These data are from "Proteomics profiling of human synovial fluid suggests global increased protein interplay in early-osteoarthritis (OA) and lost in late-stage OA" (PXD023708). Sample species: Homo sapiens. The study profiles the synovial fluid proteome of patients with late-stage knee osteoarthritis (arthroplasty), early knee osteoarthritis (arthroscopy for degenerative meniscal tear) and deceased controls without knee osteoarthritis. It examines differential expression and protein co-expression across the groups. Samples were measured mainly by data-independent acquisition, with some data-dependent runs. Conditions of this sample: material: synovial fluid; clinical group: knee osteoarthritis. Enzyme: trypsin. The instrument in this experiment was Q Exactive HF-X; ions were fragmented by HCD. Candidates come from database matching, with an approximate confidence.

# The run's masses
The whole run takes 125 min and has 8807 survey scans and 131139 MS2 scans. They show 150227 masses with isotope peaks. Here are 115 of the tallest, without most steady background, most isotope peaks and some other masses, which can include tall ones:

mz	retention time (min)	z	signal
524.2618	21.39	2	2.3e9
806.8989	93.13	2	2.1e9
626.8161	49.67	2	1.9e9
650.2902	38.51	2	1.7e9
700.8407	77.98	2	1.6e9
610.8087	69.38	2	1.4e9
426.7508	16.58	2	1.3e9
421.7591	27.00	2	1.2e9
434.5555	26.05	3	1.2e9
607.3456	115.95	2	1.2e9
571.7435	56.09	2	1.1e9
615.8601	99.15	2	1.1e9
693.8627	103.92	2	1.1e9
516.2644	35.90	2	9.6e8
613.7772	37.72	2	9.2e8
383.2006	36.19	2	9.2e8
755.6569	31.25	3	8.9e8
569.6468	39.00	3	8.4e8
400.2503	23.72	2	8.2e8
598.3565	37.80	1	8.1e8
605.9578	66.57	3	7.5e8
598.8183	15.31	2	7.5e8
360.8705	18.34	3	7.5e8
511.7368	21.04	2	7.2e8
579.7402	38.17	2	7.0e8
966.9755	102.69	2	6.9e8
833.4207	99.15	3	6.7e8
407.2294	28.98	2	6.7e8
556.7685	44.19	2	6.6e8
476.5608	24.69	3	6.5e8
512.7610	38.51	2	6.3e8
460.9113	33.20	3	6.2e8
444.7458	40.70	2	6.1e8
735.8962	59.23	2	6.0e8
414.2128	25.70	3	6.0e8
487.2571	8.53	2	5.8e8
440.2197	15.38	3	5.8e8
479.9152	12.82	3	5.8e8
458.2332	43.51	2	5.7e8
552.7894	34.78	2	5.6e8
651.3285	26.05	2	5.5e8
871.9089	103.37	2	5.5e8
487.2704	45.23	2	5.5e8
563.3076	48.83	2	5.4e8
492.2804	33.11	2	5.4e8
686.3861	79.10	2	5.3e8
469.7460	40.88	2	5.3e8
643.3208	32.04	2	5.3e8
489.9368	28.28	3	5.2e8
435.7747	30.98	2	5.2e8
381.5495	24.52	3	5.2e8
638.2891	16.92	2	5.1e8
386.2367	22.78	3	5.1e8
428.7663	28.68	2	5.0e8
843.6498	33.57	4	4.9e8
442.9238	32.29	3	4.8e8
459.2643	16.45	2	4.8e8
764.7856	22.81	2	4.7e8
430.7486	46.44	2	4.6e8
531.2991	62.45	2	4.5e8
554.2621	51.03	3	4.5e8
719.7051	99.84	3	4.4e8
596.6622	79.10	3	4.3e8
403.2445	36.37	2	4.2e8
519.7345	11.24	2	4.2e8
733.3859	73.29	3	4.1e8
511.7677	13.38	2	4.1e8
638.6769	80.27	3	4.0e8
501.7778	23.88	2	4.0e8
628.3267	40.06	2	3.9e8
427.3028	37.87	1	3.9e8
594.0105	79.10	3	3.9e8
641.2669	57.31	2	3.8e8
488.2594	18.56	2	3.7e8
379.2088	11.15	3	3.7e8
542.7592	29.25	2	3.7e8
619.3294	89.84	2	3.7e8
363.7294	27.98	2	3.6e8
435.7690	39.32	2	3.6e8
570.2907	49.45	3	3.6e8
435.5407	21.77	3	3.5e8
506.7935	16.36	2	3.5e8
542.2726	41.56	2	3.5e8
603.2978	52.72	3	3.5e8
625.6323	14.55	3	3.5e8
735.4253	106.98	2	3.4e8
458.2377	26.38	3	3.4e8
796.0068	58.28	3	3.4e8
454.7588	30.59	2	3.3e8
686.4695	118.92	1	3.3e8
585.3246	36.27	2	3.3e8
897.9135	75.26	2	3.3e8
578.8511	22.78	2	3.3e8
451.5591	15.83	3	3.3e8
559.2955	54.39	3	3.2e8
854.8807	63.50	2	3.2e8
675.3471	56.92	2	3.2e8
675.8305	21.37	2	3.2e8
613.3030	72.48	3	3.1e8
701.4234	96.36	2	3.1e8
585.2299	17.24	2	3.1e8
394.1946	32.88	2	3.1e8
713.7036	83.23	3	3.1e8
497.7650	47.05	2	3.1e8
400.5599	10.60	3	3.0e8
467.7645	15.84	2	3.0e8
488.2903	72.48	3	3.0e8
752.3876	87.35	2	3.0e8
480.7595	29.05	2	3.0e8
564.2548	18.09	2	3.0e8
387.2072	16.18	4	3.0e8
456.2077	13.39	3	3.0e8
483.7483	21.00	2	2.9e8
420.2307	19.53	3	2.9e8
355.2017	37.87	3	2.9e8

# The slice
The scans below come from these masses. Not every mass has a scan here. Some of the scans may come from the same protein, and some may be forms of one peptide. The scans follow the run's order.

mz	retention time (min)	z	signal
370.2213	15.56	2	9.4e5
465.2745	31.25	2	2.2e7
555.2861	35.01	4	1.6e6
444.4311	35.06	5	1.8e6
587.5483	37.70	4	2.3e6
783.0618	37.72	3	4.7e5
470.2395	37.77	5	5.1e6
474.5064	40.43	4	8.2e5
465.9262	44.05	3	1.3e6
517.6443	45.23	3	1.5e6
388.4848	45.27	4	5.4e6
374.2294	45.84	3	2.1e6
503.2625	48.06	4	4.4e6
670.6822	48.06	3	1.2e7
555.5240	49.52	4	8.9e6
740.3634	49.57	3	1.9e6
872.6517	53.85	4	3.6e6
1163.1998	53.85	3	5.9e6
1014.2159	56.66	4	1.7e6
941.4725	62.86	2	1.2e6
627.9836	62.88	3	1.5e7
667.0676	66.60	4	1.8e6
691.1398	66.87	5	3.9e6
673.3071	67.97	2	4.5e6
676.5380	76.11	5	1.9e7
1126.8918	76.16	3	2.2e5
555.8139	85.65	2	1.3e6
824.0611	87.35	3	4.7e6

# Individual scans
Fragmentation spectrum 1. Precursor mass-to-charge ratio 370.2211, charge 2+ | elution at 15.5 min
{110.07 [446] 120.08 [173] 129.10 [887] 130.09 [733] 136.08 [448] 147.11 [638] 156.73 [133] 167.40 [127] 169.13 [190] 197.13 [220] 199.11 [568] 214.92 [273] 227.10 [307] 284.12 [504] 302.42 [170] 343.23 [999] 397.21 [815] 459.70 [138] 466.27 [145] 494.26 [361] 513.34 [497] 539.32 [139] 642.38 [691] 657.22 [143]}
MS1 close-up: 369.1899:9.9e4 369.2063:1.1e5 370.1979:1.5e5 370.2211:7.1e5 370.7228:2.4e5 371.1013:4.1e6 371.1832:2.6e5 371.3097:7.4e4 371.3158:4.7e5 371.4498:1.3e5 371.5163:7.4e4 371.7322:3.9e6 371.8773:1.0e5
Marked peaks: 129.10 y1-H2O, 130.09 y1-NH3, 147.11 y1, 169.13 internal PV-CO, 197.13 internal PV, 199.11 a2, 227.10 b2, 284.12 b3, 343.23 y3, 397.21 b4, 466.27 a5, 494.26 b5, 513.34 y5, 642.38 y6
Rank 1: PEGIPVK [secure, 99%]
From: Complement C3 (C3, P01024)

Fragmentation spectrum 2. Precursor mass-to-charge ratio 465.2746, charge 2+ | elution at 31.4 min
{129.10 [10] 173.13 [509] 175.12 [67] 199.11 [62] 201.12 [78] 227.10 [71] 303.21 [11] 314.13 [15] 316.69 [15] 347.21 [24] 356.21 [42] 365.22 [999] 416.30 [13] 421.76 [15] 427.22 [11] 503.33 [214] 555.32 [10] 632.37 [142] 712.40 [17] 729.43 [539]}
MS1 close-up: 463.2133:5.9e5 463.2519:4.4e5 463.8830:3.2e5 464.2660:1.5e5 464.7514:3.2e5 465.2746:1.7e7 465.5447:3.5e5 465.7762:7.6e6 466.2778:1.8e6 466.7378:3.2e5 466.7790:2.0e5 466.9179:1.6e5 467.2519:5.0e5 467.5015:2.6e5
Marked peaks: 173.13 a2, 175.12 y1, 199.11 internal PE-CO, 201.12 b2, 227.10 internal PE, 303.21 y2, 314.13 internal PES, 316.69 y5^2, 356.21 y6-H2O^2, 365.22 y6^2, 416.30 y3, 421.76 y7^2, 427.22 b4, 503.33 y4, 555.32 internal PESLK, 632.37 y5, 712.40 y6-NH3, 729.43 y6
Rank 1: SLPESLKR [secure, 99%]
From: Complement C3 (C3, P01024)

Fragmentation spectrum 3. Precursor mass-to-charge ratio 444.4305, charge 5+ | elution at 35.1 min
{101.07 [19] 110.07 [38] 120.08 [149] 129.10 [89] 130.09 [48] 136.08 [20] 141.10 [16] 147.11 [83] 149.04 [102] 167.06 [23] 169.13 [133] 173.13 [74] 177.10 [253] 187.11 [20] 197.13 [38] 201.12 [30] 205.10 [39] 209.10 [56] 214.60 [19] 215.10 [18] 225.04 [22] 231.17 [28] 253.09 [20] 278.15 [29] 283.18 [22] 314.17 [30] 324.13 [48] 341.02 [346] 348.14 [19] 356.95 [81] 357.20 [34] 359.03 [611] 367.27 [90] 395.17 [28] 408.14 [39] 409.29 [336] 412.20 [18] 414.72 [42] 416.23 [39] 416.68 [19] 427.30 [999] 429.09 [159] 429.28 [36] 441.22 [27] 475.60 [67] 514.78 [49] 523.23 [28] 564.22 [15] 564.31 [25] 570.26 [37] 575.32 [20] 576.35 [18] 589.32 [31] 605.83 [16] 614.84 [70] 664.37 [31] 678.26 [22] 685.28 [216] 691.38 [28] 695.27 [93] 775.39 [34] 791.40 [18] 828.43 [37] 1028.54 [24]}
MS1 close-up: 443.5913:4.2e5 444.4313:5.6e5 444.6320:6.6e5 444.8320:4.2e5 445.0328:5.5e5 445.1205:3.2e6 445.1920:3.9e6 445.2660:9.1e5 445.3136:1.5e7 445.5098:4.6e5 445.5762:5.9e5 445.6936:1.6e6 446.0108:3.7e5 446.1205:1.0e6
Marked peaks: 101.07 Q immonium, 110.07 H immonium, 120.08 F immonium, 129.10 y1-H2O, 130.09 y1-NH3, 147.11 y1, 209.10 b2, 283.18 internal PGK, 324.13 b3, 348.14 b7^2, 395.17 b4, 414.72 y7^2, 429.28 y4, 475.60 y13^3, 514.78 y9^2, 523.23 b5, 564.31 y10^2, 576.35 y5, 605.83 y11-H2O^2, 614.84 y11^2, 664.37 y12^2, 691.38 y6, 695.27 b7, 828.43 y7, 1028.54 y9
Rank 1: AHDAQGDVPVTVTVHDFPGKK [secure, 99%]
From: Complement C3 (C3, P01024)

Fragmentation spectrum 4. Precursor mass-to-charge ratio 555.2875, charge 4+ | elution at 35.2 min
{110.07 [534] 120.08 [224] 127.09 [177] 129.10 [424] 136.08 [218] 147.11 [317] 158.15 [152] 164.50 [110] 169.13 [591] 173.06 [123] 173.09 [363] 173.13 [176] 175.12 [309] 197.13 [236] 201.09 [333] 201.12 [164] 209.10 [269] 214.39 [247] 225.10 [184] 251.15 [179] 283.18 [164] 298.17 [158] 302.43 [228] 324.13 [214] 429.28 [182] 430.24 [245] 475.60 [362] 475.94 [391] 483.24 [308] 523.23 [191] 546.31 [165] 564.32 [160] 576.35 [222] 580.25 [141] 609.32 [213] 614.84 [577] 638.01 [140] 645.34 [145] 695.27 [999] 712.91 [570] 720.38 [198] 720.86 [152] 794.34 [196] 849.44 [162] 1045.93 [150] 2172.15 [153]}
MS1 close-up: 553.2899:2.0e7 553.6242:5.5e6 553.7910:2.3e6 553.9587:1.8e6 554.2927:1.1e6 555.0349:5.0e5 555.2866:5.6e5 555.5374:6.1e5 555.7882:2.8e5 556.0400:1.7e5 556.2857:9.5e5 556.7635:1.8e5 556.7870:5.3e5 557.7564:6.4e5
Same neutral mass as scan 3, at another charge and at about the same time. Shared peaks include that scan's b5, b7, y1, y4, y5, y10^2, y11^2 and y13^3.
Marked peaks: 110.07 H immonium, 120.08 F immonium, 129.10 y1-H2O, 147.11 y1, 169.13 internal VP-CO, 173.06 internal GD, 173.13 internal VT-CO, 197.13 internal VP, 201.12 internal VT, 209.10 b2, 283.18 internal PGK, 324.13 b3, 429.28 y4, 475.60 y13^3, 475.94 y13^3 M+1, 523.23 b5, 564.32 y10^2, 576.35 y5, 580.25 b6, 614.84 y11^2, 695.27 b7, 712.91 y13^2, 794.34 b8
Rank 1: AHDAQGDVPVTVTVHDFPGKK [secure, 99%]
From: Complement C3 (C3, P01024)

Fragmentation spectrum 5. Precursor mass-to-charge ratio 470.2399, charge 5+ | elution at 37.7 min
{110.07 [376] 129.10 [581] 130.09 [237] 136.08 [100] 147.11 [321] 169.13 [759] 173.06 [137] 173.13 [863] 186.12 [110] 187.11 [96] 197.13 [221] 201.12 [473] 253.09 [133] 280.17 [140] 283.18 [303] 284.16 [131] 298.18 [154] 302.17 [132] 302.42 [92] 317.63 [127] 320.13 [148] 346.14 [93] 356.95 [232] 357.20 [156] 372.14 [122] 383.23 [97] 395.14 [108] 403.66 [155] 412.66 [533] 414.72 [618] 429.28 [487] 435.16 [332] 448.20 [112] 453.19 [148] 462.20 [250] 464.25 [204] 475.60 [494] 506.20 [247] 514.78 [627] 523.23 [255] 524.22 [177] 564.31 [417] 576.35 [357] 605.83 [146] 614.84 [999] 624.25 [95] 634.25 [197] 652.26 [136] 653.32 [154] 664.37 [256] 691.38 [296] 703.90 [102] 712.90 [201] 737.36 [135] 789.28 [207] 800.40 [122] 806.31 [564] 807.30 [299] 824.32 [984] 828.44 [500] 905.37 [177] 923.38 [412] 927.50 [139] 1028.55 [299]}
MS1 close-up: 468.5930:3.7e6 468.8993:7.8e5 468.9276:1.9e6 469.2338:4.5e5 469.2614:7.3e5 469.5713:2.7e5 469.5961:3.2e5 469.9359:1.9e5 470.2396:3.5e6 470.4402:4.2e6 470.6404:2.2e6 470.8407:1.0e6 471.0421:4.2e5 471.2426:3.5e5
Compared with scan 4, this peptide measures about 129.04 Da heavier. Shared peaks include that scan's y1, y4, y5, y10^2, y11^2, y13^2 and y13^3. Moved by the same mass: that scan's b5 to 652.26 (b6 here), b7 to 824.32 (b8 here), b8 to 923.38 (b9 here).
Marked peaks: 110.07 H immonium, 129.10 y1-H2O, 130.09 y1-NH3, 147.11 y1, 169.13 internal VP-CO, 173.06 internal GD, 173.13 internal VT-CO, 186.12 internal GK, 197.13 internal VP, 201.12 internal VT, 253.09 internal HD, 280.17 y5-NH3^2, 283.18 internal PGK, 284.16 internal TVT-H2O, 298.18 internal PVT, 302.17 internal TVT, 317.63 b6-H2O^2, 320.13 b3-H2O, 346.14 b7-H2O^2, 403.66 b8-H2O^2, 412.66 b8^2, 414.72 y7^2, 429.28 y4, 435.16 b4-H2O, 453.19 b9-H2O^2, 462.20 b9^2, 464.25 y8^2, 475.60 y13^3, 506.20 b5-H2O, 514.78 y9^2, 524.22 b5, 564.31 y10^2, 576.35 y5, 605.83 y11-H2O^2, 614.84 y11^2, 634.25 b6-H2O, 652.26 b6, 664.37 y12^2, 691.38 y6, 703.90 y13-H2O^2, 712.90 y13^2, 806.31 b8-H2O, 807.30 b8-NH3, 824.32 b8, 828.44 y7, 905.37 b9-H2O, 923.38 b9, 927.50 y8, 1028.55 y9
Rank 1: EAHDAQGDVPVTVTVHDFPGKK [secure, 99%]
From: Complement C3 (C3, P01024)

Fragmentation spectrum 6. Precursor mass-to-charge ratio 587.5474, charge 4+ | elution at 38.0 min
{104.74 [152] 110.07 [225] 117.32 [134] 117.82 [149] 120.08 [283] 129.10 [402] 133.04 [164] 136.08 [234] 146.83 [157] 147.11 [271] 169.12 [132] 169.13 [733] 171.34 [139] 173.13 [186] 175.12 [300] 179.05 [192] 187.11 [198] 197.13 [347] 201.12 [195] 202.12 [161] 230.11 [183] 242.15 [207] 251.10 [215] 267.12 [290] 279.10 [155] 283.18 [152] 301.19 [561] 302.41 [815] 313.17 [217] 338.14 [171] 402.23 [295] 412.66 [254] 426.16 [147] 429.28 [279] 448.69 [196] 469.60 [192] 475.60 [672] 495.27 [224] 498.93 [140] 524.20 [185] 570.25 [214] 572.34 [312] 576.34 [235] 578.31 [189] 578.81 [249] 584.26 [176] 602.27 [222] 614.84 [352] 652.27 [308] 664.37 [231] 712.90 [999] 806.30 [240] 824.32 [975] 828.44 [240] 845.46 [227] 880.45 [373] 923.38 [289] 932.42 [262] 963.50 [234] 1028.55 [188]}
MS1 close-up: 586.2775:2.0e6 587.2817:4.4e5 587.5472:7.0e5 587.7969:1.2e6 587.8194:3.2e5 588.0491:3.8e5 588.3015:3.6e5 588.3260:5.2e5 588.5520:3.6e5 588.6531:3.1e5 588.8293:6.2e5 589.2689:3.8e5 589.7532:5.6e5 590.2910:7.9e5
Same neutral mass as scan 5, at another charge and at about the same time. Recurring here: that scan's y4, y5, y7, y9, y11^2, y12^2, y13^2 and y13^3.
Marked peaks: 110.07 H immonium, 120.08 F immonium, 129.10 y1-H2O, 147.11 y1, 283.18 internal PGK, 338.14 b3, 412.66 b8^2, 429.28 y4, 475.60 y13^3, 524.20 b5, 576.34 y5, 602.27 b12-NH3^2, 614.84 y11^2, 652.27 b6, 664.37 y12^2, 712.90 y13^2, 806.30 b8-H2O, 824.32 b8, 828.44 y7, 923.38 b9, 1028.55 y9
Rank 1: EAHDAQGDVPVTVTVHDFPGKK [secure, 99%]
From: Complement C3 (C3, P01024)

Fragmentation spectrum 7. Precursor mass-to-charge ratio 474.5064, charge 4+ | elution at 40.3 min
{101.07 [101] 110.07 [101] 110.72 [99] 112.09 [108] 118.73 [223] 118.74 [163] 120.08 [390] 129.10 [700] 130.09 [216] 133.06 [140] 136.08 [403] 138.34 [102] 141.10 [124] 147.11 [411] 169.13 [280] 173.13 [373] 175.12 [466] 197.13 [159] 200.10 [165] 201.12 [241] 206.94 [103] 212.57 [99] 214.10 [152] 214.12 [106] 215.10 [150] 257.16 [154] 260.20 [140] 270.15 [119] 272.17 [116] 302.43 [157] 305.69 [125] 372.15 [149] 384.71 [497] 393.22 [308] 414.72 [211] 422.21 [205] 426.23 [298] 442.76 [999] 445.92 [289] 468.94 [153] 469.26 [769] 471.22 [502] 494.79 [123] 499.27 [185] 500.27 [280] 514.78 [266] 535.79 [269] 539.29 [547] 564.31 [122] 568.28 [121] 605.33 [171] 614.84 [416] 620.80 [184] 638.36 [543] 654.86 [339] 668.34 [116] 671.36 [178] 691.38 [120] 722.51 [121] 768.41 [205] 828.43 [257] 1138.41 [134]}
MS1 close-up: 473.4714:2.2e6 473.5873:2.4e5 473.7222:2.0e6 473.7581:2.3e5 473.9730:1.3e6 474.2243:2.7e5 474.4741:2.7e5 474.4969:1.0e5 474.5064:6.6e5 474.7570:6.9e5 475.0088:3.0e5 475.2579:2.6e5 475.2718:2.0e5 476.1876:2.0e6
Compared with scan 3, the neutral mass is about 323.12 Da lighter. The peaks in common include scan 3's y1, y6, y7, y7^2, y9^2, y10^2 and y11^2. Shifted by that mass: scan 3's b7 to 372.15 (b4 here).
Marked peaks: 101.07 Q immonium, 110.07 H immonium, 120.08 F immonium, 129.10 y1-H2O, 130.09 y1-NH3, 147.11 y1, 200.10 b2, 372.15 b4, 414.72 y7^2, 471.22 b5, 514.78 y9^2, 564.31 y10^2, 568.28 b6, 614.84 y11^2, 691.38 y6, 828.43 y7
Rank 1: AQGDVPVTVTVHDFPGKK [secure, 99%]
From: Complement C3 (C3, P01024)

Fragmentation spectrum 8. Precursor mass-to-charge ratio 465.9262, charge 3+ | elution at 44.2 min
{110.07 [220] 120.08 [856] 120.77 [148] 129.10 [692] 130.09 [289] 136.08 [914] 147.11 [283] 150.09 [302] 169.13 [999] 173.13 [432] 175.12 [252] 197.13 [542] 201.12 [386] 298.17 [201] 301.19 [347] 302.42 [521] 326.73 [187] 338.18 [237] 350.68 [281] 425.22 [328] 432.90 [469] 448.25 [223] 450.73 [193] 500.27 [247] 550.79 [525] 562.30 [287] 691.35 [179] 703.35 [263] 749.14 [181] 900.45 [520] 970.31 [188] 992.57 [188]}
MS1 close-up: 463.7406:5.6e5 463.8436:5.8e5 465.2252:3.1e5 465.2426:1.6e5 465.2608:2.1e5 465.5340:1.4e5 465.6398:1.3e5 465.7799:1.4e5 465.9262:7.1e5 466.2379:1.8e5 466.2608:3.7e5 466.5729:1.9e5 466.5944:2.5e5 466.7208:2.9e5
Marked peaks: 110.07 H immonium, 120.08 F immonium, 129.10 y1-H2O, 130.09 y1-NH3, 147.11 y1, 169.13 a2, 173.13 internal VT-CO, 197.13 b2, 201.12 internal VT, 298.17 internal PVT, 301.19 y3, 338.18 internal TVH, 350.68 y6^2, 432.90 y12^3, 448.25 y4, 450.73 y8^2, 500.27 y9^2, 550.79 y10^2, 900.45 y8
Rank 1: VPVTVTVHDFPGK [secure, 99%]
From: Complement C3 (C3, P01024)

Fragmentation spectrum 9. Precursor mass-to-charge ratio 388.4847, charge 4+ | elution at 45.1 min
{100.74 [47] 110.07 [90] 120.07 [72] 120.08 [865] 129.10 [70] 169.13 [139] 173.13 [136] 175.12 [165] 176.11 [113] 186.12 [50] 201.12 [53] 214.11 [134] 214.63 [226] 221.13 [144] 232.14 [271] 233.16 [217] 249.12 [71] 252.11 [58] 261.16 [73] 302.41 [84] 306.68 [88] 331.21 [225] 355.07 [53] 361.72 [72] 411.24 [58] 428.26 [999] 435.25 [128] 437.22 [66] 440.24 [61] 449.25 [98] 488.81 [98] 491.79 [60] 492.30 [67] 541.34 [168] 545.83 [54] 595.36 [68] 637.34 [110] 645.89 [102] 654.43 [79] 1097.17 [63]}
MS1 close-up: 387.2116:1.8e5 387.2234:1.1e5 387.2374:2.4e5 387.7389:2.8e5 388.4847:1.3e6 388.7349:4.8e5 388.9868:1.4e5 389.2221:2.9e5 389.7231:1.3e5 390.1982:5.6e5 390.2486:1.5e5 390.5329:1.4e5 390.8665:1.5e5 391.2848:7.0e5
Marked peaks: 110.07 H immonium, 120.08 F immonium, 173.13 internal TV-CO, 175.12 y1, 201.12 internal TV, 214.63 y4^2, 221.13 internal FT-CO, 232.14 y2, 233.16 a2, 249.12 internal FT, 252.11 internal NH, 261.16 b2, 331.21 y3, 411.24 y4-NH3, 428.26 y4, 437.22 internal NHK(cam), 440.24 b7-H2O^2, 449.25 b7^2, 488.81 y8^2, 541.34 y5, 545.83 y9^2, 595.36 y10^2, 645.89 y11^2, 654.43 y6
Rank 1: IFTVNHK(cam)LLPVGR [uncertain, 45%] or IFTVNH(cam)KLLPVGR [outside chance, 30%]
From: Complement C3 (C3, P01024), if the peptide is right

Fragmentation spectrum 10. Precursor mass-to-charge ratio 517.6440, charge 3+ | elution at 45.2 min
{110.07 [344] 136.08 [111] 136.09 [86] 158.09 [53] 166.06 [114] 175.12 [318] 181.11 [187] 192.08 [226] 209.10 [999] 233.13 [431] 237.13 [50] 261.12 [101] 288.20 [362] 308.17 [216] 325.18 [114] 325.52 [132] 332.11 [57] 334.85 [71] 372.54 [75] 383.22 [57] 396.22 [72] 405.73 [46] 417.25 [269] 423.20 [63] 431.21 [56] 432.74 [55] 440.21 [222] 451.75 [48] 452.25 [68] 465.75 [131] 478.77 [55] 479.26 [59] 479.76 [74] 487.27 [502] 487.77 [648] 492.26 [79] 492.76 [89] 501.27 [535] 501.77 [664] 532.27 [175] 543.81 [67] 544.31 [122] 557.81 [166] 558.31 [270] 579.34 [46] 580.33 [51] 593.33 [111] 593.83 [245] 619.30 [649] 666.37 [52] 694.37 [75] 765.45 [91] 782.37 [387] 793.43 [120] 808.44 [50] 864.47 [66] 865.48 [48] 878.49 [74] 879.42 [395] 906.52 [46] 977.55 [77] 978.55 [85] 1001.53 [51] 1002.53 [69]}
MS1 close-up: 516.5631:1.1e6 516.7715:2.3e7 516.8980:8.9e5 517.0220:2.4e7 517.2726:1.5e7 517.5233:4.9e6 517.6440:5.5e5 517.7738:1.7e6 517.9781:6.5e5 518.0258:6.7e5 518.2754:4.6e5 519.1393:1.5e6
Marked peaks: none
Rank 1: unassigned

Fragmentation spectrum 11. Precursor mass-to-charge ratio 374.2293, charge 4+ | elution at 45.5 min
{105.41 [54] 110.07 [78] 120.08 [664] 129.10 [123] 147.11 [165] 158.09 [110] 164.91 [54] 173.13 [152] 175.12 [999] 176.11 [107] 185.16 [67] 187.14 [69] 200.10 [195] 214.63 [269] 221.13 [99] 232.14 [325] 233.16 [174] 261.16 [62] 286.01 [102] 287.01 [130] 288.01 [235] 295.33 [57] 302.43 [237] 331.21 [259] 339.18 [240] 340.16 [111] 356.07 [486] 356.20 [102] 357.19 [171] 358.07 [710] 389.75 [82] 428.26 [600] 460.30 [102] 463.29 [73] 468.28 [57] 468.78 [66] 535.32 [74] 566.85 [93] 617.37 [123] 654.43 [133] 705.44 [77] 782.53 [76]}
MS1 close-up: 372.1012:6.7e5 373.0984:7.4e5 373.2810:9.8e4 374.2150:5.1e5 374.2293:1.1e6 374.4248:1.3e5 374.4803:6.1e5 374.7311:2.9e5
Marked peaks: 110.07 H immonium, 120.08 F immonium, 158.09 y1-NH3, 175.12 y1, 214.63 y4^2, 232.14 y2, 233.16 a2, 261.16 b2, 331.21 y3, 428.26 y4, 460.30 y8^2, 468.28 b8-H2O^2, 468.78 b8-NH3^2, 566.85 y10^2, 617.37 y11^2, 654.43 y6, 782.53 y7
Rank 1: IFTVNHKLLPVGR [secure, 99%]
From: Complement C3 (C3, P01024)

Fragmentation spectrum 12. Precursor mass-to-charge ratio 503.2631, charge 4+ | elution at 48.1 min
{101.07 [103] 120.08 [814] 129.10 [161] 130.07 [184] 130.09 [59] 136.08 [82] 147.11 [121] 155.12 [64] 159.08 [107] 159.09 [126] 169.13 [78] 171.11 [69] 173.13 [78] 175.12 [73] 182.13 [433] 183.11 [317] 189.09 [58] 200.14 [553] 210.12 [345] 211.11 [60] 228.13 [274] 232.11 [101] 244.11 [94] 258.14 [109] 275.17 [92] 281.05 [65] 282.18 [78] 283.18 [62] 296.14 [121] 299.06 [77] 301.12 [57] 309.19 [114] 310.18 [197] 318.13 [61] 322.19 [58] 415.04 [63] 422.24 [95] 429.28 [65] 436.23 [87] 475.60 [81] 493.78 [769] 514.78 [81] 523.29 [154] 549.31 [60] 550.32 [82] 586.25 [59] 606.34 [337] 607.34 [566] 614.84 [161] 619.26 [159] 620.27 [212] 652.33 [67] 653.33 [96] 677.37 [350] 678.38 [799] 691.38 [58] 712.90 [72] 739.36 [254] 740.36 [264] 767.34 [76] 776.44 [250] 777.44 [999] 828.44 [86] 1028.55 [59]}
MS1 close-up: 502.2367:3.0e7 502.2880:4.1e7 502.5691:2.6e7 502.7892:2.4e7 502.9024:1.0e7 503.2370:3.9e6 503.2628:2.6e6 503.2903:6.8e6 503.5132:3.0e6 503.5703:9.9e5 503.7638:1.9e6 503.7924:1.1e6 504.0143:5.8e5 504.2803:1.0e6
Relative to scan 7, the neutral mass is about 115.03 Da heavier. Shared peaks include scan 7's y1, y6, y7, y9^2 and y11^2. Moved by the same mass: that scan's b5 to 586.25 (b6 here).
Marked peaks: 101.07 Q immonium, 120.08 F immonium, 129.10 y1-H2O, 130.09 y1-NH3, 147.11 y1, 159.08 a2, 429.28 y4, 475.60 y13^3, 514.78 y9^2, 586.25 b6, 614.84 y11^2, 691.38 y6, 712.90 y13^2, 828.44 y7, 1028.55 y9
Rank 1: DAQGDVPVTVTVHDFPGKK [probable, 90%]
From: Complement C3 (C3, P01024)

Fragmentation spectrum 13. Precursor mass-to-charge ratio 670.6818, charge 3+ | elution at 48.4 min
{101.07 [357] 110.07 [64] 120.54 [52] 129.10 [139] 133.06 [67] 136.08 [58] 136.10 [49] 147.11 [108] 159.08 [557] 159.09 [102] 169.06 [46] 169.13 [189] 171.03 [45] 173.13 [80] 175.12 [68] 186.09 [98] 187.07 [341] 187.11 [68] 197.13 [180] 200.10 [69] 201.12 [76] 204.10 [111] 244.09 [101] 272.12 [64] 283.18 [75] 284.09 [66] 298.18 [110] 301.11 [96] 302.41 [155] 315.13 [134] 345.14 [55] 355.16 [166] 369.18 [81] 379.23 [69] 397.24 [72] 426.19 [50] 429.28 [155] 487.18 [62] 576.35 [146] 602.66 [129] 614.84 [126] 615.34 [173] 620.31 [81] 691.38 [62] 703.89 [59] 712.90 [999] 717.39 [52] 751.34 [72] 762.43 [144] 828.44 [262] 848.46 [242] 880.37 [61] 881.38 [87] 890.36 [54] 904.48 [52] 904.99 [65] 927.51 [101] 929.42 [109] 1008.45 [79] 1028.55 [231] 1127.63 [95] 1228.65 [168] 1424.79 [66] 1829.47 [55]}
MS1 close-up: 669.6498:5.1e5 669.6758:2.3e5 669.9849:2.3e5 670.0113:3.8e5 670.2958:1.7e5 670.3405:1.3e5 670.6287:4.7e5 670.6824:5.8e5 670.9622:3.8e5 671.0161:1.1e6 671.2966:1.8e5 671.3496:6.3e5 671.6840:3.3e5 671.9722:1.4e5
The same neutral mass as scan 12, at another charge and at about the same time. The peaks in common include scan 12's y1, y4, y6, y7, y9, y11^2 and y13^2.
Marked peaks: 101.07 Q immonium, 110.07 H immonium, 129.10 y1-H2O, 147.11 y1, 159.08 a2, 169.06 b2-H2O, 169.13 internal VP-CO, 173.13 internal VT-CO, 186.09 internal QG, 187.07 b2, 197.13 internal VP, 200.10 internal AQ, 201.12 internal VT, 272.12 internal GDV, 283.18 internal PGK, 298.18 internal PVT, 301.11 internal QGD, 315.13 b3, 369.18 internal GDVP, 397.24 internal VPVT, 429.28 y4, 487.18 b5, 576.35 y5, 614.84 y11^2, 615.34 y11^2 M+1, 691.38 y6, 703.89 y13-H2O^2, 712.90 y13^2, 762.43 y14^2, 828.44 y7, 848.46 y16^2, 927.51 y8, 1028.55 y9, 1127.63 y10, 1228.65 y11, 1424.79 y13
Rank 1: DAQGDVPVTVTVHDFPGKK [secure, 99%]
From: Complement C3 (C3, P01024)

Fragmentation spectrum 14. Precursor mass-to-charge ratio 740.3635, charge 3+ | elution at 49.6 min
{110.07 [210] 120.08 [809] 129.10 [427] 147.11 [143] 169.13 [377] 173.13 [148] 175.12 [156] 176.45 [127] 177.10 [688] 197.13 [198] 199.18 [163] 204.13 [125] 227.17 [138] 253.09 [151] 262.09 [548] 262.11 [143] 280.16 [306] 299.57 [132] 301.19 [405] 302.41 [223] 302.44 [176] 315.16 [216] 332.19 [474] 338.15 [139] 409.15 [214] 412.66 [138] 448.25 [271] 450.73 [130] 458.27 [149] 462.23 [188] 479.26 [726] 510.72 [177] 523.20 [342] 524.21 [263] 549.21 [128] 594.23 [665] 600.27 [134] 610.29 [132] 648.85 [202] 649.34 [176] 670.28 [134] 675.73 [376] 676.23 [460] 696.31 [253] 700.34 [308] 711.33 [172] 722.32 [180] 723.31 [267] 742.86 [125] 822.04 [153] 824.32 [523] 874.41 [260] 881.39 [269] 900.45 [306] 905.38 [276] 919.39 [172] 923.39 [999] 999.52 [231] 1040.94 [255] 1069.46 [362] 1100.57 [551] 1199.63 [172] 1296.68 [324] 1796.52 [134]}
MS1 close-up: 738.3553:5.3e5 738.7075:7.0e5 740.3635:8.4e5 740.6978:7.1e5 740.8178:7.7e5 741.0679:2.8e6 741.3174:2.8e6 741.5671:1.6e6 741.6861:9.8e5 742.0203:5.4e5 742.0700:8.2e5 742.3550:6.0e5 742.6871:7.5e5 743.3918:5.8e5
Against scan 6, this peptide measures about 128.09 Da lighter. Shared peaks include that scan's b3, b5, b8, b8^2, b9 and y1. Moved by the same mass, divided by the ion's charge: scan 6's y4 to 301.19 (y3 here), y5 to 448.25 (y4 here), y7 to 700.34 (y6 here), y9 to 900.45 (y8 here), y13^2 to 648.85 (y12^2 here).
Marked peaks: 110.07 H immonium, 120.08 F immonium, 129.10 y1-H2O, 147.11 y1, 204.13 y2, 301.19 y3, 338.15 b3, 412.66 b8^2, 448.25 y4, 450.73 y8^2, 510.72 b10^2, 524.21 b5, 648.85 y12^2, 700.34 y6, 824.32 b8, 900.45 y8, 905.38 b9-H2O, 923.39 b9, 999.52 y9, 1100.57 y10, 1199.63 y11, 1296.68 y12
Rank 1: EAHDAQGDVPVTVTVHDFPGK [secure, 99%]
From: Complement C3 (C3, P01024)

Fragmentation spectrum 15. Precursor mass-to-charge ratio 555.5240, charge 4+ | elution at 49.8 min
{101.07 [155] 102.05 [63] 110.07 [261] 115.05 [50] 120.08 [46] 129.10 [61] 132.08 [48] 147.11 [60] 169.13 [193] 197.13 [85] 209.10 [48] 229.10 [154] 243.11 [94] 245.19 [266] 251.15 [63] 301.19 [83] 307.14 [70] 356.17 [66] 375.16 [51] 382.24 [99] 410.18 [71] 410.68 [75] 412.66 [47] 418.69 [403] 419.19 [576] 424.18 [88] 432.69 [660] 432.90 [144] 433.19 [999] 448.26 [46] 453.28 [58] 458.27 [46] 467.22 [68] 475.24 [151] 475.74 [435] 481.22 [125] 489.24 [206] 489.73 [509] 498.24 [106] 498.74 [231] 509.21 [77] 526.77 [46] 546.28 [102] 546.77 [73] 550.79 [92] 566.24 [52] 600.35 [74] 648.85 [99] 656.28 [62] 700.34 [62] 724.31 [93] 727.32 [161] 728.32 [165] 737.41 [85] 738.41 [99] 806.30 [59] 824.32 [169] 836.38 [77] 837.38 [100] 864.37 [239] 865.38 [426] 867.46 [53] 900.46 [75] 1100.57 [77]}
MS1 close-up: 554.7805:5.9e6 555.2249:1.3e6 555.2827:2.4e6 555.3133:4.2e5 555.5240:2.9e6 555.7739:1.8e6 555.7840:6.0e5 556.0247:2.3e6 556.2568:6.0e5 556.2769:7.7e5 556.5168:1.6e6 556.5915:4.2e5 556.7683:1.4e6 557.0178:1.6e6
Same neutral mass as scan 14, in a different charge state and at about the same time. The peaks in common include scan 14's b8^2, y1, y3, y4, y6, y8, y10 and y12^2.
Marked peaks: 101.07 Q immonium, 102.05 a1, 110.07 H immonium, 120.08 F immonium, 129.10 y1-H2O, 147.11 y1, 301.19 y3, 412.66 b8^2, 432.90 y12^3, 448.26 y4, 550.79 y10^2, 648.85 y12^2, 700.34 y6, 806.30 b8-H2O, 824.32 b8, 900.46 y8, 1100.57 y10
Rank 1: EAHDAQGDVPVTVTVHDFPGK [probable, 90%]
From: Complement C3 (C3, P01024)

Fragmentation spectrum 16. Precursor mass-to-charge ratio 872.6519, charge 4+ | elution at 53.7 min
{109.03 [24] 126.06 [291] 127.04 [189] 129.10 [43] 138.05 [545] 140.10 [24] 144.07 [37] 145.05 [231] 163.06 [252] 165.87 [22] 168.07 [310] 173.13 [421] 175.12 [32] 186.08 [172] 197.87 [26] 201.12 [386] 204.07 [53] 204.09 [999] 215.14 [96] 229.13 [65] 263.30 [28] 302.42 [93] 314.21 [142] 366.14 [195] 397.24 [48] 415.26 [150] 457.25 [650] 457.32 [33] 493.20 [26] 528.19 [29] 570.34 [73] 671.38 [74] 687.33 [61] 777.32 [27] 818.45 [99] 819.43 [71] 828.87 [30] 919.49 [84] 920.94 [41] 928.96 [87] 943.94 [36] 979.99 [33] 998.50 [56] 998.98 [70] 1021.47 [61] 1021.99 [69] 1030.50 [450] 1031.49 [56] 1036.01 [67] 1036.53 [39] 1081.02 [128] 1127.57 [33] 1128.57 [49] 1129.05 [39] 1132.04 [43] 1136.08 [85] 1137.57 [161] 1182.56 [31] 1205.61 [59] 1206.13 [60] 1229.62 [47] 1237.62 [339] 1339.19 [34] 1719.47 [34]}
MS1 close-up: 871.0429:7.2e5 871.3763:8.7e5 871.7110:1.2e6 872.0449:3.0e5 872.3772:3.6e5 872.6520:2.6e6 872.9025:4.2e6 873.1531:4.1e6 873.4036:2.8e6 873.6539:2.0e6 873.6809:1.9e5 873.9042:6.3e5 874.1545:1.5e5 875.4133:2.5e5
Marked peaks: 138.05 HexNAc fragment, 144.07 HexNAc fragment, 168.07 HexNAc-2H2O, 173.13 a2, 175.12 y1, 186.08 HexNAc-H2O, 201.12 b2, 204.09 HexNAc, 215.14 internal LT, 229.13 y4^2, 314.21 b3, 366.14 HexHexNAc, 397.24 b4-H2O, 415.26 b4, 457.25 y4, 528.19 Hex2HexNAc, 570.34 y5, 671.38 y6, 818.45 y7, 919.49 y8, 928.96 y17^2, 1036.01 y19^2, 1136.08 Y0^2, 1237.62 Y1^2
Rank 1: TVLTPATNHM(ox)GN(HexNAc2Hex5)VTFTIPANR [probable, 90%]
From: Complement C3 (C3, P01024)

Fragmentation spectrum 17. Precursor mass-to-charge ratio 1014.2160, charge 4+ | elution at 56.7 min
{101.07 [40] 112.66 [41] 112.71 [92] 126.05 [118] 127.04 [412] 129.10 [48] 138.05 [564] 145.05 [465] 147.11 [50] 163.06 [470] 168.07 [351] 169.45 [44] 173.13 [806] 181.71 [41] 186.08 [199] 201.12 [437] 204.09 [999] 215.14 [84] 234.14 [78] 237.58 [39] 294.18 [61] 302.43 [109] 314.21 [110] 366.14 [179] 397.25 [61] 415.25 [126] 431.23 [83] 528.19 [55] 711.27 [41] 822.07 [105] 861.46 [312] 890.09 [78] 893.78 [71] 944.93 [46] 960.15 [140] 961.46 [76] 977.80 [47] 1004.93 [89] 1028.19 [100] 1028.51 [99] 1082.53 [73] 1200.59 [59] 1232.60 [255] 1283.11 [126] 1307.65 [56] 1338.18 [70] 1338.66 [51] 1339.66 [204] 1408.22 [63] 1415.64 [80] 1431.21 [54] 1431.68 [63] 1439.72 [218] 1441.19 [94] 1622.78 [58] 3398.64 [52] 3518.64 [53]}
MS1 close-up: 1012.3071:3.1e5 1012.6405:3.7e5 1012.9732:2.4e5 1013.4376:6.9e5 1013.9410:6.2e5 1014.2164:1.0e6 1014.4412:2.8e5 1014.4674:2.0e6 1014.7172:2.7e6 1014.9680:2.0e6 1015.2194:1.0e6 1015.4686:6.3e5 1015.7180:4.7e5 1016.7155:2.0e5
Marked peaks: 129.10 y1-H2O, 138.05 HexNAc fragment, 147.11 y1, 168.07 HexNAc-2H2O, 173.13 a2, 186.08 HexNAc-H2O, 201.12 b2, 204.09 HexNAc, 215.14 internal LT, 294.18 y2, 314.21 b3, 366.14 HexHexNAc, 397.25 b4-H2O, 415.25 b4, 431.23 y7^2, 528.19 Hex2HexNAc, 861.46 y7, 960.15 Y1^3, 1082.53 b10, 1338.18 Y0^2, 1439.72 Y1^2
Rank 1: TVLTPATNHM(ox)GN(HexNAc2Hex6)VTFTIPANREFK [probable, 90%]
From: Complement C3 (C3, P01024)

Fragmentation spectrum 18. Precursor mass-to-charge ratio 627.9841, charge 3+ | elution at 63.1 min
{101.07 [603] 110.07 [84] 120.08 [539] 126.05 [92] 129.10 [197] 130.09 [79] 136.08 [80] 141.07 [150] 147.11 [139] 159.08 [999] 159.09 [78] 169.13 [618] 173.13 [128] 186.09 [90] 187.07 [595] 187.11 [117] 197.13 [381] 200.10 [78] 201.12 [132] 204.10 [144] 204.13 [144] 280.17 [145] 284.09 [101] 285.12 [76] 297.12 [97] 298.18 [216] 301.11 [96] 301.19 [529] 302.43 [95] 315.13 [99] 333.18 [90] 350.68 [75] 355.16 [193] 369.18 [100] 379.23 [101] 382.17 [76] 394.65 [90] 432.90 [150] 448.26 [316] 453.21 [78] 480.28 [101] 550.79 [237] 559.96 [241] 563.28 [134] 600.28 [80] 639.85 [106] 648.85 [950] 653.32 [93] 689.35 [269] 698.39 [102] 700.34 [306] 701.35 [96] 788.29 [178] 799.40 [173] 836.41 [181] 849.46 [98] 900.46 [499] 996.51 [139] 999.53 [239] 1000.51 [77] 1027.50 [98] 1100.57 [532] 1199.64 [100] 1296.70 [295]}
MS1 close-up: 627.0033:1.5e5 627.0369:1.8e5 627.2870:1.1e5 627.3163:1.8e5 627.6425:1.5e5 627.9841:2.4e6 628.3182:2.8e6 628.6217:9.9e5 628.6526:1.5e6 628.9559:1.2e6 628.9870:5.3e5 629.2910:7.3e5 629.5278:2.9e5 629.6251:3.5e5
Relative to scan 12, this peptide measures about 128.09 Da lighter. Shared peaks include that scan's y1. Moved by the same mass, divided by the ion's charge: scan 12's y4 to 301.19 (y3 here), y6 to 563.28 (y5 here), y7 to 700.34 (y6 here), y9 to 900.46 (y8 here), y11^2 to 550.79 (y10^2 here).
Marked peaks: 101.07 Q immonium, 110.07 H immonium, 120.08 F immonium, 129.10 y1-H2O, 130.09 y1-NH3, 147.11 y1, 159.08 a2, 169.13 internal VP-CO, 173.13 internal VT-CO, 186.09 internal QG, 187.07 b2, 187.11 y2-NH3, 197.13 internal VP, 200.10 internal AQ, 201.12 internal VT, 204.13 y2, 280.17 internal PVT-H2O, 297.12 b3-H2O, 298.18 internal PVT, 301.11 internal QGD, 301.19 y3, 315.13 b3, 350.68 y6^2, 369.18 internal GDVP, 448.26 y4, 453.21 internal TVHD, 550.79 y10^2, 563.28 y5, 639.85 y12-H2O^2, 648.85 y12^2, 698.39 y13^2, 700.34 y6, 799.40 y7, 900.46 y8, 999.53 y9, 1100.57 y10, 1199.64 y11, 1296.70 y12
Rank 1: DAQGDVPVTVTVHDFPGK [secure, 99%]
From: Complement C3 (C3, P01024)

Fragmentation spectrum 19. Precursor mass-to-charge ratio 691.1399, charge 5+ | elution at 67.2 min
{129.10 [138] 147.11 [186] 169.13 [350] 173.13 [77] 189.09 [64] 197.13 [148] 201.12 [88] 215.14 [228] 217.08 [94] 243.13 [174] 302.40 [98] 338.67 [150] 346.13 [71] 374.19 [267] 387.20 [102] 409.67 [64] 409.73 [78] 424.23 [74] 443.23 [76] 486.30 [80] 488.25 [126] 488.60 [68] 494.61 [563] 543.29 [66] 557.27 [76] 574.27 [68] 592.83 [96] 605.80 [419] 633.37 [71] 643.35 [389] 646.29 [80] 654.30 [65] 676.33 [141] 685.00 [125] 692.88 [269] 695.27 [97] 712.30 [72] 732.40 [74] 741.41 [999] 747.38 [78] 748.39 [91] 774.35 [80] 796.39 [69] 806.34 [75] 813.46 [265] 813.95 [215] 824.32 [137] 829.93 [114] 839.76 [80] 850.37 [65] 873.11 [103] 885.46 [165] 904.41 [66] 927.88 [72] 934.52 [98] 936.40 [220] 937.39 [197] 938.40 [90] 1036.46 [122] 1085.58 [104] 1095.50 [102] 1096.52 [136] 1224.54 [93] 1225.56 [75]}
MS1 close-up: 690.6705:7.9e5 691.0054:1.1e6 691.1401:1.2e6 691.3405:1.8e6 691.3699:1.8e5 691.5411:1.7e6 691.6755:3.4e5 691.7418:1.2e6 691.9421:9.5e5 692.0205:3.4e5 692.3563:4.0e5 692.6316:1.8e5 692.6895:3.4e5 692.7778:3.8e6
Marked peaks: 129.10 y1-H2O, 147.11 y1, 169.13 internal VP-CO, 173.13 internal VT-CO, 189.09 internal ES-CO, 197.13 internal VP, 201.12 internal VT, 215.14 a2, 217.08 internal ES, 243.13 b2, 346.13 internal ESE, 443.23 y7^2, 486.30 y4, 494.61 y13^3, 543.29 y9^2, 592.83 y10^2, 633.37 y5, 643.35 y11^2, 692.88 y12^2, 732.40 y13-H2O^2, 741.41 y13^2, 748.39 y6, 839.76 y23^3, 850.37 b15^2, 885.46 y7, 927.88 b17-NH3^2, 936.40 b17^2, 1085.58 y9, 1225.56 b23-H2O^2
Rank 1: LESEETM(ox)VLEAHDAQGDVPVTVTVHDFPGK(cam)K [uncertain, 40%]
From: Complement C3 (C3, P01024), if the peptide is right

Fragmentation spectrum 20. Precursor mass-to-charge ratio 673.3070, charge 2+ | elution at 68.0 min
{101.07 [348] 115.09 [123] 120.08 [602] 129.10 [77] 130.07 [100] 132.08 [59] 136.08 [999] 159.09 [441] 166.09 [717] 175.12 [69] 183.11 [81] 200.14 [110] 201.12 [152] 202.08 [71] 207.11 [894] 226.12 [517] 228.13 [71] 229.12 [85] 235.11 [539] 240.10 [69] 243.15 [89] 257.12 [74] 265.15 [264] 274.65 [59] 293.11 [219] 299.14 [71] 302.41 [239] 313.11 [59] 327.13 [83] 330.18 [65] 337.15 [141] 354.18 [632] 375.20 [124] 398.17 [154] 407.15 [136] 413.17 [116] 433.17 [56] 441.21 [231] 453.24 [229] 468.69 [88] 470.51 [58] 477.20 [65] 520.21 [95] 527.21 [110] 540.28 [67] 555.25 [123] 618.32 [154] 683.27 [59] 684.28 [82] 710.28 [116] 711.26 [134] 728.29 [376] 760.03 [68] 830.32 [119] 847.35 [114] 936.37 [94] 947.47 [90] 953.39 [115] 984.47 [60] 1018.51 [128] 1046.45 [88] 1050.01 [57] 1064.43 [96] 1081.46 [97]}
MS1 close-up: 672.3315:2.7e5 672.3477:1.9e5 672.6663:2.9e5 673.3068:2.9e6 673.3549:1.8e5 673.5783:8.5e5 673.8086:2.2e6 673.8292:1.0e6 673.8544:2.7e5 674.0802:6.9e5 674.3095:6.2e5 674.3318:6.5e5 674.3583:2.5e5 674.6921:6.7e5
Marked peaks: 101.07 Q immonium, 120.08 F immonium, 136.08 Y immonium, 166.09 y1, 200.14 internal QV-CO, 202.08 internal NS, 207.11 a2, 226.12 internal PQ, 228.13 internal QV, 235.11 b2, 257.12 internal QQ, 265.15 y2, 293.11 internal YE, 299.14 internal NSP, 327.13 internal YY, 354.18 internal PQQ, 375.20 y3-H2O, 398.17 b3, 407.15 internal YEN, 441.21 internal SPQQ, 453.24 internal PQQV, 618.32 y5, 710.28 b6-H2O, 711.26 b6-NH3, 728.29 b6, 936.37 b8-NH3, 1064.43 b9-NH3, 1081.46 b9
Rank 1: AYYENSPQQVF [secure, 99%]
From: Complement C3 (C3, P01024)

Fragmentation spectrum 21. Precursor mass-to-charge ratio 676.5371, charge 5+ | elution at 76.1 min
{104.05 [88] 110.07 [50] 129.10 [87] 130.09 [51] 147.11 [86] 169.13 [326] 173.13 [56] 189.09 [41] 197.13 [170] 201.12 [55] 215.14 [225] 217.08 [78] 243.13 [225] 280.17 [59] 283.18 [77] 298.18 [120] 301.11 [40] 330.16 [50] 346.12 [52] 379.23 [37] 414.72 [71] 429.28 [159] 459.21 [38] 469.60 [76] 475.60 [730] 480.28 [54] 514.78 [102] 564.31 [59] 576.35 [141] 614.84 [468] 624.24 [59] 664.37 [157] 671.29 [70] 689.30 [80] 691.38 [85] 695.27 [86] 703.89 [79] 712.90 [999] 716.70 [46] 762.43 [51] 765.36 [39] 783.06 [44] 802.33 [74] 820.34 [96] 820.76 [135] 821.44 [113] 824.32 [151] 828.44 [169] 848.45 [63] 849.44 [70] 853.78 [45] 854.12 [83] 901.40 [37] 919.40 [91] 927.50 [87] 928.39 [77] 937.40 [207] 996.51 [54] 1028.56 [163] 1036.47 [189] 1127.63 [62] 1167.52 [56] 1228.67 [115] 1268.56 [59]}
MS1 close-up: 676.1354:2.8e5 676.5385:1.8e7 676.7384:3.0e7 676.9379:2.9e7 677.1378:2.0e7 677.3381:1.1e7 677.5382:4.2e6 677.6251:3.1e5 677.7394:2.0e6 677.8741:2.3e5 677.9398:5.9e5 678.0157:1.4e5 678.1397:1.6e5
Relative to scan 5, the neutral mass is about 1031.49 Da heavier. Recurring here: that scan's y8, y9, y9^2, y10^2, y11^2, y12^2, y13^2 and y13^3.
Marked peaks: 104.05 M immonium, 110.07 H immonium, 129.10 y1-H2O, 130.09 y1-NH3, 147.11 y1, 169.13 internal VP-CO, 173.13 internal VT-CO, 189.09 internal ES-CO, 197.13 internal VP, 201.12 internal VT, 215.14 a2, 217.08 internal ES, 243.13 b2, 280.17 y5-NH3^2, 283.18 internal PGK, 298.18 internal PVT, 301.11 internal QGD, 330.16 b3, 346.12 internal ESE, 414.72 y7^2, 429.28 y4, 459.21 b4, 475.60 y13^3, 514.78 y9^2, 564.31 y10^2, 576.35 y5, 614.84 y11^2, 664.37 y12^2, 671.29 b6-H2O, 689.30 b6, 691.38 y6, 703.89 y13-H2O^2, 712.90 y13^2, 762.43 y14^2, 783.06 y22^3, 802.33 b7-H2O, 820.34 b7, 820.76 y23^3, 828.44 y7, 848.45 y16^2, 853.78 y24^3, 854.12 y24^3 M+1, 901.40 b8-H2O, 919.40 b8, 927.50 y8, 996.51 y19-H2O^2, 1028.56 y9, 1127.63 y10, 1228.67 y11
Rank 1: LESEETMVLEAHDAQGDVPVTVTVHDFPGKK [secure, 99%]
From: Complement C3 (C3, P01024)

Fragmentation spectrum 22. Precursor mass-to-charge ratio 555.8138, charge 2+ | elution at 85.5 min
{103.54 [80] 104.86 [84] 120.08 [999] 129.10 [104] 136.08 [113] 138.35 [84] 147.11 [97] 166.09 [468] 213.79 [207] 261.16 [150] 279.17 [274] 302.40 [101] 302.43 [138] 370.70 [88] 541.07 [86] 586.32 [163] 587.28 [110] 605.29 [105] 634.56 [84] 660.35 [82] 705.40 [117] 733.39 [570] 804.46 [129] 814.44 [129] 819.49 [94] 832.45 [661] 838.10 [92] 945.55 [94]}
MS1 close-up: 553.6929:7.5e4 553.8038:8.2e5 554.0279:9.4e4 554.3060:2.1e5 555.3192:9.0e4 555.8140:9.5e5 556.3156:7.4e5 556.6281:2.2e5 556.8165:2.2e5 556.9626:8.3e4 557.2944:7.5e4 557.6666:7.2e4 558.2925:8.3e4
Marked peaks: 120.08 F immonium, 166.09 y1, 261.16 y2-H2O, 279.17 y2, 586.32 b6, 733.39 b7, 804.46 a8, 814.44 b8-H2O, 832.45 b8, 945.55 b9
Rank 1: KVEGTAFVIF [probable, 85%]
From: Complement C3 (C3, P01024)

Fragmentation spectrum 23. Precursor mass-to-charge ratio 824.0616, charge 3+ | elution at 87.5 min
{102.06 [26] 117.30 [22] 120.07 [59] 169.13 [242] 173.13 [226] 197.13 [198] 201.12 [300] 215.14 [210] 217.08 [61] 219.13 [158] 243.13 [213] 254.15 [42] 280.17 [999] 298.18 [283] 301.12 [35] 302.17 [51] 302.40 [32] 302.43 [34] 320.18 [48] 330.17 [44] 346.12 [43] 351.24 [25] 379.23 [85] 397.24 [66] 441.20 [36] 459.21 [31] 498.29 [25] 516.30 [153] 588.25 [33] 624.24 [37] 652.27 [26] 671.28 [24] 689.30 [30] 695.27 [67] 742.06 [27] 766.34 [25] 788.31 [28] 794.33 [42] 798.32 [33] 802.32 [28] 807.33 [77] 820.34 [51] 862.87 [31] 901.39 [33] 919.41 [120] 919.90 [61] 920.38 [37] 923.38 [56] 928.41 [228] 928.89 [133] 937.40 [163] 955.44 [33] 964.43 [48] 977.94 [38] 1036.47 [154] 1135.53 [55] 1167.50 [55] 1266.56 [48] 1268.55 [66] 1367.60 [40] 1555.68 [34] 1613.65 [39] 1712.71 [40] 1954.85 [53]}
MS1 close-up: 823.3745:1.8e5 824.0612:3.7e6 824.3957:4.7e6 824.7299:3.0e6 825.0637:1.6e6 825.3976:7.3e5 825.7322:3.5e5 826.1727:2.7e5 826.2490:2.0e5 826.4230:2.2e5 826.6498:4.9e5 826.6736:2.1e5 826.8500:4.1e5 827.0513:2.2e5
Compared with scan 21, this peptide measures about 908.49 Da lighter. Shared peaks include scan 21's b2, b3, b4, b6, b7 and b8. Moved by the same mass: that scan's y9 to 120.07 (y1 here), y11 to 320.18 (y3 here).
Marked peaks: 102.06 y1-H2O, 120.07 y1, 201.12 y2-H2O, 215.14 a2, 219.13 y2, 243.13 b2, 280.17 internal PVT-H2O, 298.18 internal PVT, 301.12 internal QGD, 302.17 a3, 320.18 y3, 330.17 b3, 346.12 internal ESE, 397.24 internal VPVT, 441.20 b4-H2O, 459.21 b4, 498.29 y5-H2O, 516.30 y5, 588.25 b5, 671.28 b6-H2O, 689.30 b6, 802.32 b7-H2O, 820.34 b7, 901.39 b8-H2O, 919.41 b8, 919.90 b17-NH3^2, 928.41 b17^2, 977.94 b18^2, 1555.68 b14, 1954.85 b18
Rank 1: LESEETMVLEAHDAQGDVPVTVT [secure, 99%]
From: Complement C3 (C3, P01024)

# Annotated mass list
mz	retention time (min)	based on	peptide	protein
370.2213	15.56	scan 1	PEGIPVK	C3
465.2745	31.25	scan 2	SLPESLKR	C3
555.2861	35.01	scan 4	AHDAQGDVPVTVTVHDFPGKK	C3
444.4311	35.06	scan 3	AHDAQGDVPVTVTVHDFPGKK	C3
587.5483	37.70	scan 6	EAHDAQGDVPVTVTVHDFPGKK	C3
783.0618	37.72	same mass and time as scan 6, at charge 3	EAHDAQGDVPVTVTVHDFPGKK	C3
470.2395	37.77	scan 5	EAHDAQGDVPVTVTVHDFPGKK	C3
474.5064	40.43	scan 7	AQGDVPVTVTVHDFPGKK	C3
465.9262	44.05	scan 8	VPVTVTVHDFPGK	C3
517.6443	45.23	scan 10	unknown	-
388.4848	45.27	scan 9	IFTVNHK(cam)LLPVGR (only a guess)	C3, if the peptide is right
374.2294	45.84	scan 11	IFTVNHKLLPVGR	C3
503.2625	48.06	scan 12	DAQGDVPVTVTVHDFPGKK	C3
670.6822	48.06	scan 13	DAQGDVPVTVTVHDFPGKK	C3
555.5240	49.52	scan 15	EAHDAQGDVPVTVTVHDFPGK	C3
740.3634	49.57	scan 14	EAHDAQGDVPVTVTVHDFPGK	C3
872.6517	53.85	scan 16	TVLTPATNHM(ox)GN(HexNAc2Hex5)VTFTIPANR	C3
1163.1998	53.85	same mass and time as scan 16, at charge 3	TVLTPATNHM(ox)GN(HexNAc2Hex5)VTFTIPANR	C3
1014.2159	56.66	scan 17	TVLTPATNHM(ox)GN(HexNAc2Hex6)VTFTIPANREFK	C3
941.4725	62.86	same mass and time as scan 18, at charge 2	DAQGDVPVTVTVHDFPGK	C3
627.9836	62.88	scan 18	DAQGDVPVTVTVHDFPGK	C3
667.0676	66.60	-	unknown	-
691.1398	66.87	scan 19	LESEETM(ox)VLEAHDAQGDVPVTVTVHDFPGK(cam)K (only a guess)	C3, if the peptide is right
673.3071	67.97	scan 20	AYYENSPQQVF	C3
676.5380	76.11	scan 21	LESEETMVLEAHDAQGDVPVTVTVHDFPGKK	C3
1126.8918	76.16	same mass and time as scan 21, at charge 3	LESEETMVLEAHDAQGDVPVTVTVHDFPGKK	C3
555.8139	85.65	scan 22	KVEGTAFVIF	C3
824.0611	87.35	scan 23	LESEETMVLEAHDAQGDVPVTVT	C3

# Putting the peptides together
- Scans 1, 2, 3, 4, 5, 6, 7, 8, 11, 12, 13, 14, 15, 16, 17, 18, 20, 21, 22 and 23: 16 peptides of Complement C3 (C3, P01024). These scans cover residues 36-66, 74-97, 149-161, 170-176, 208-218, 264-273 and 283-290 of its 1663 residues. Scans 9 and 19 may belong here too.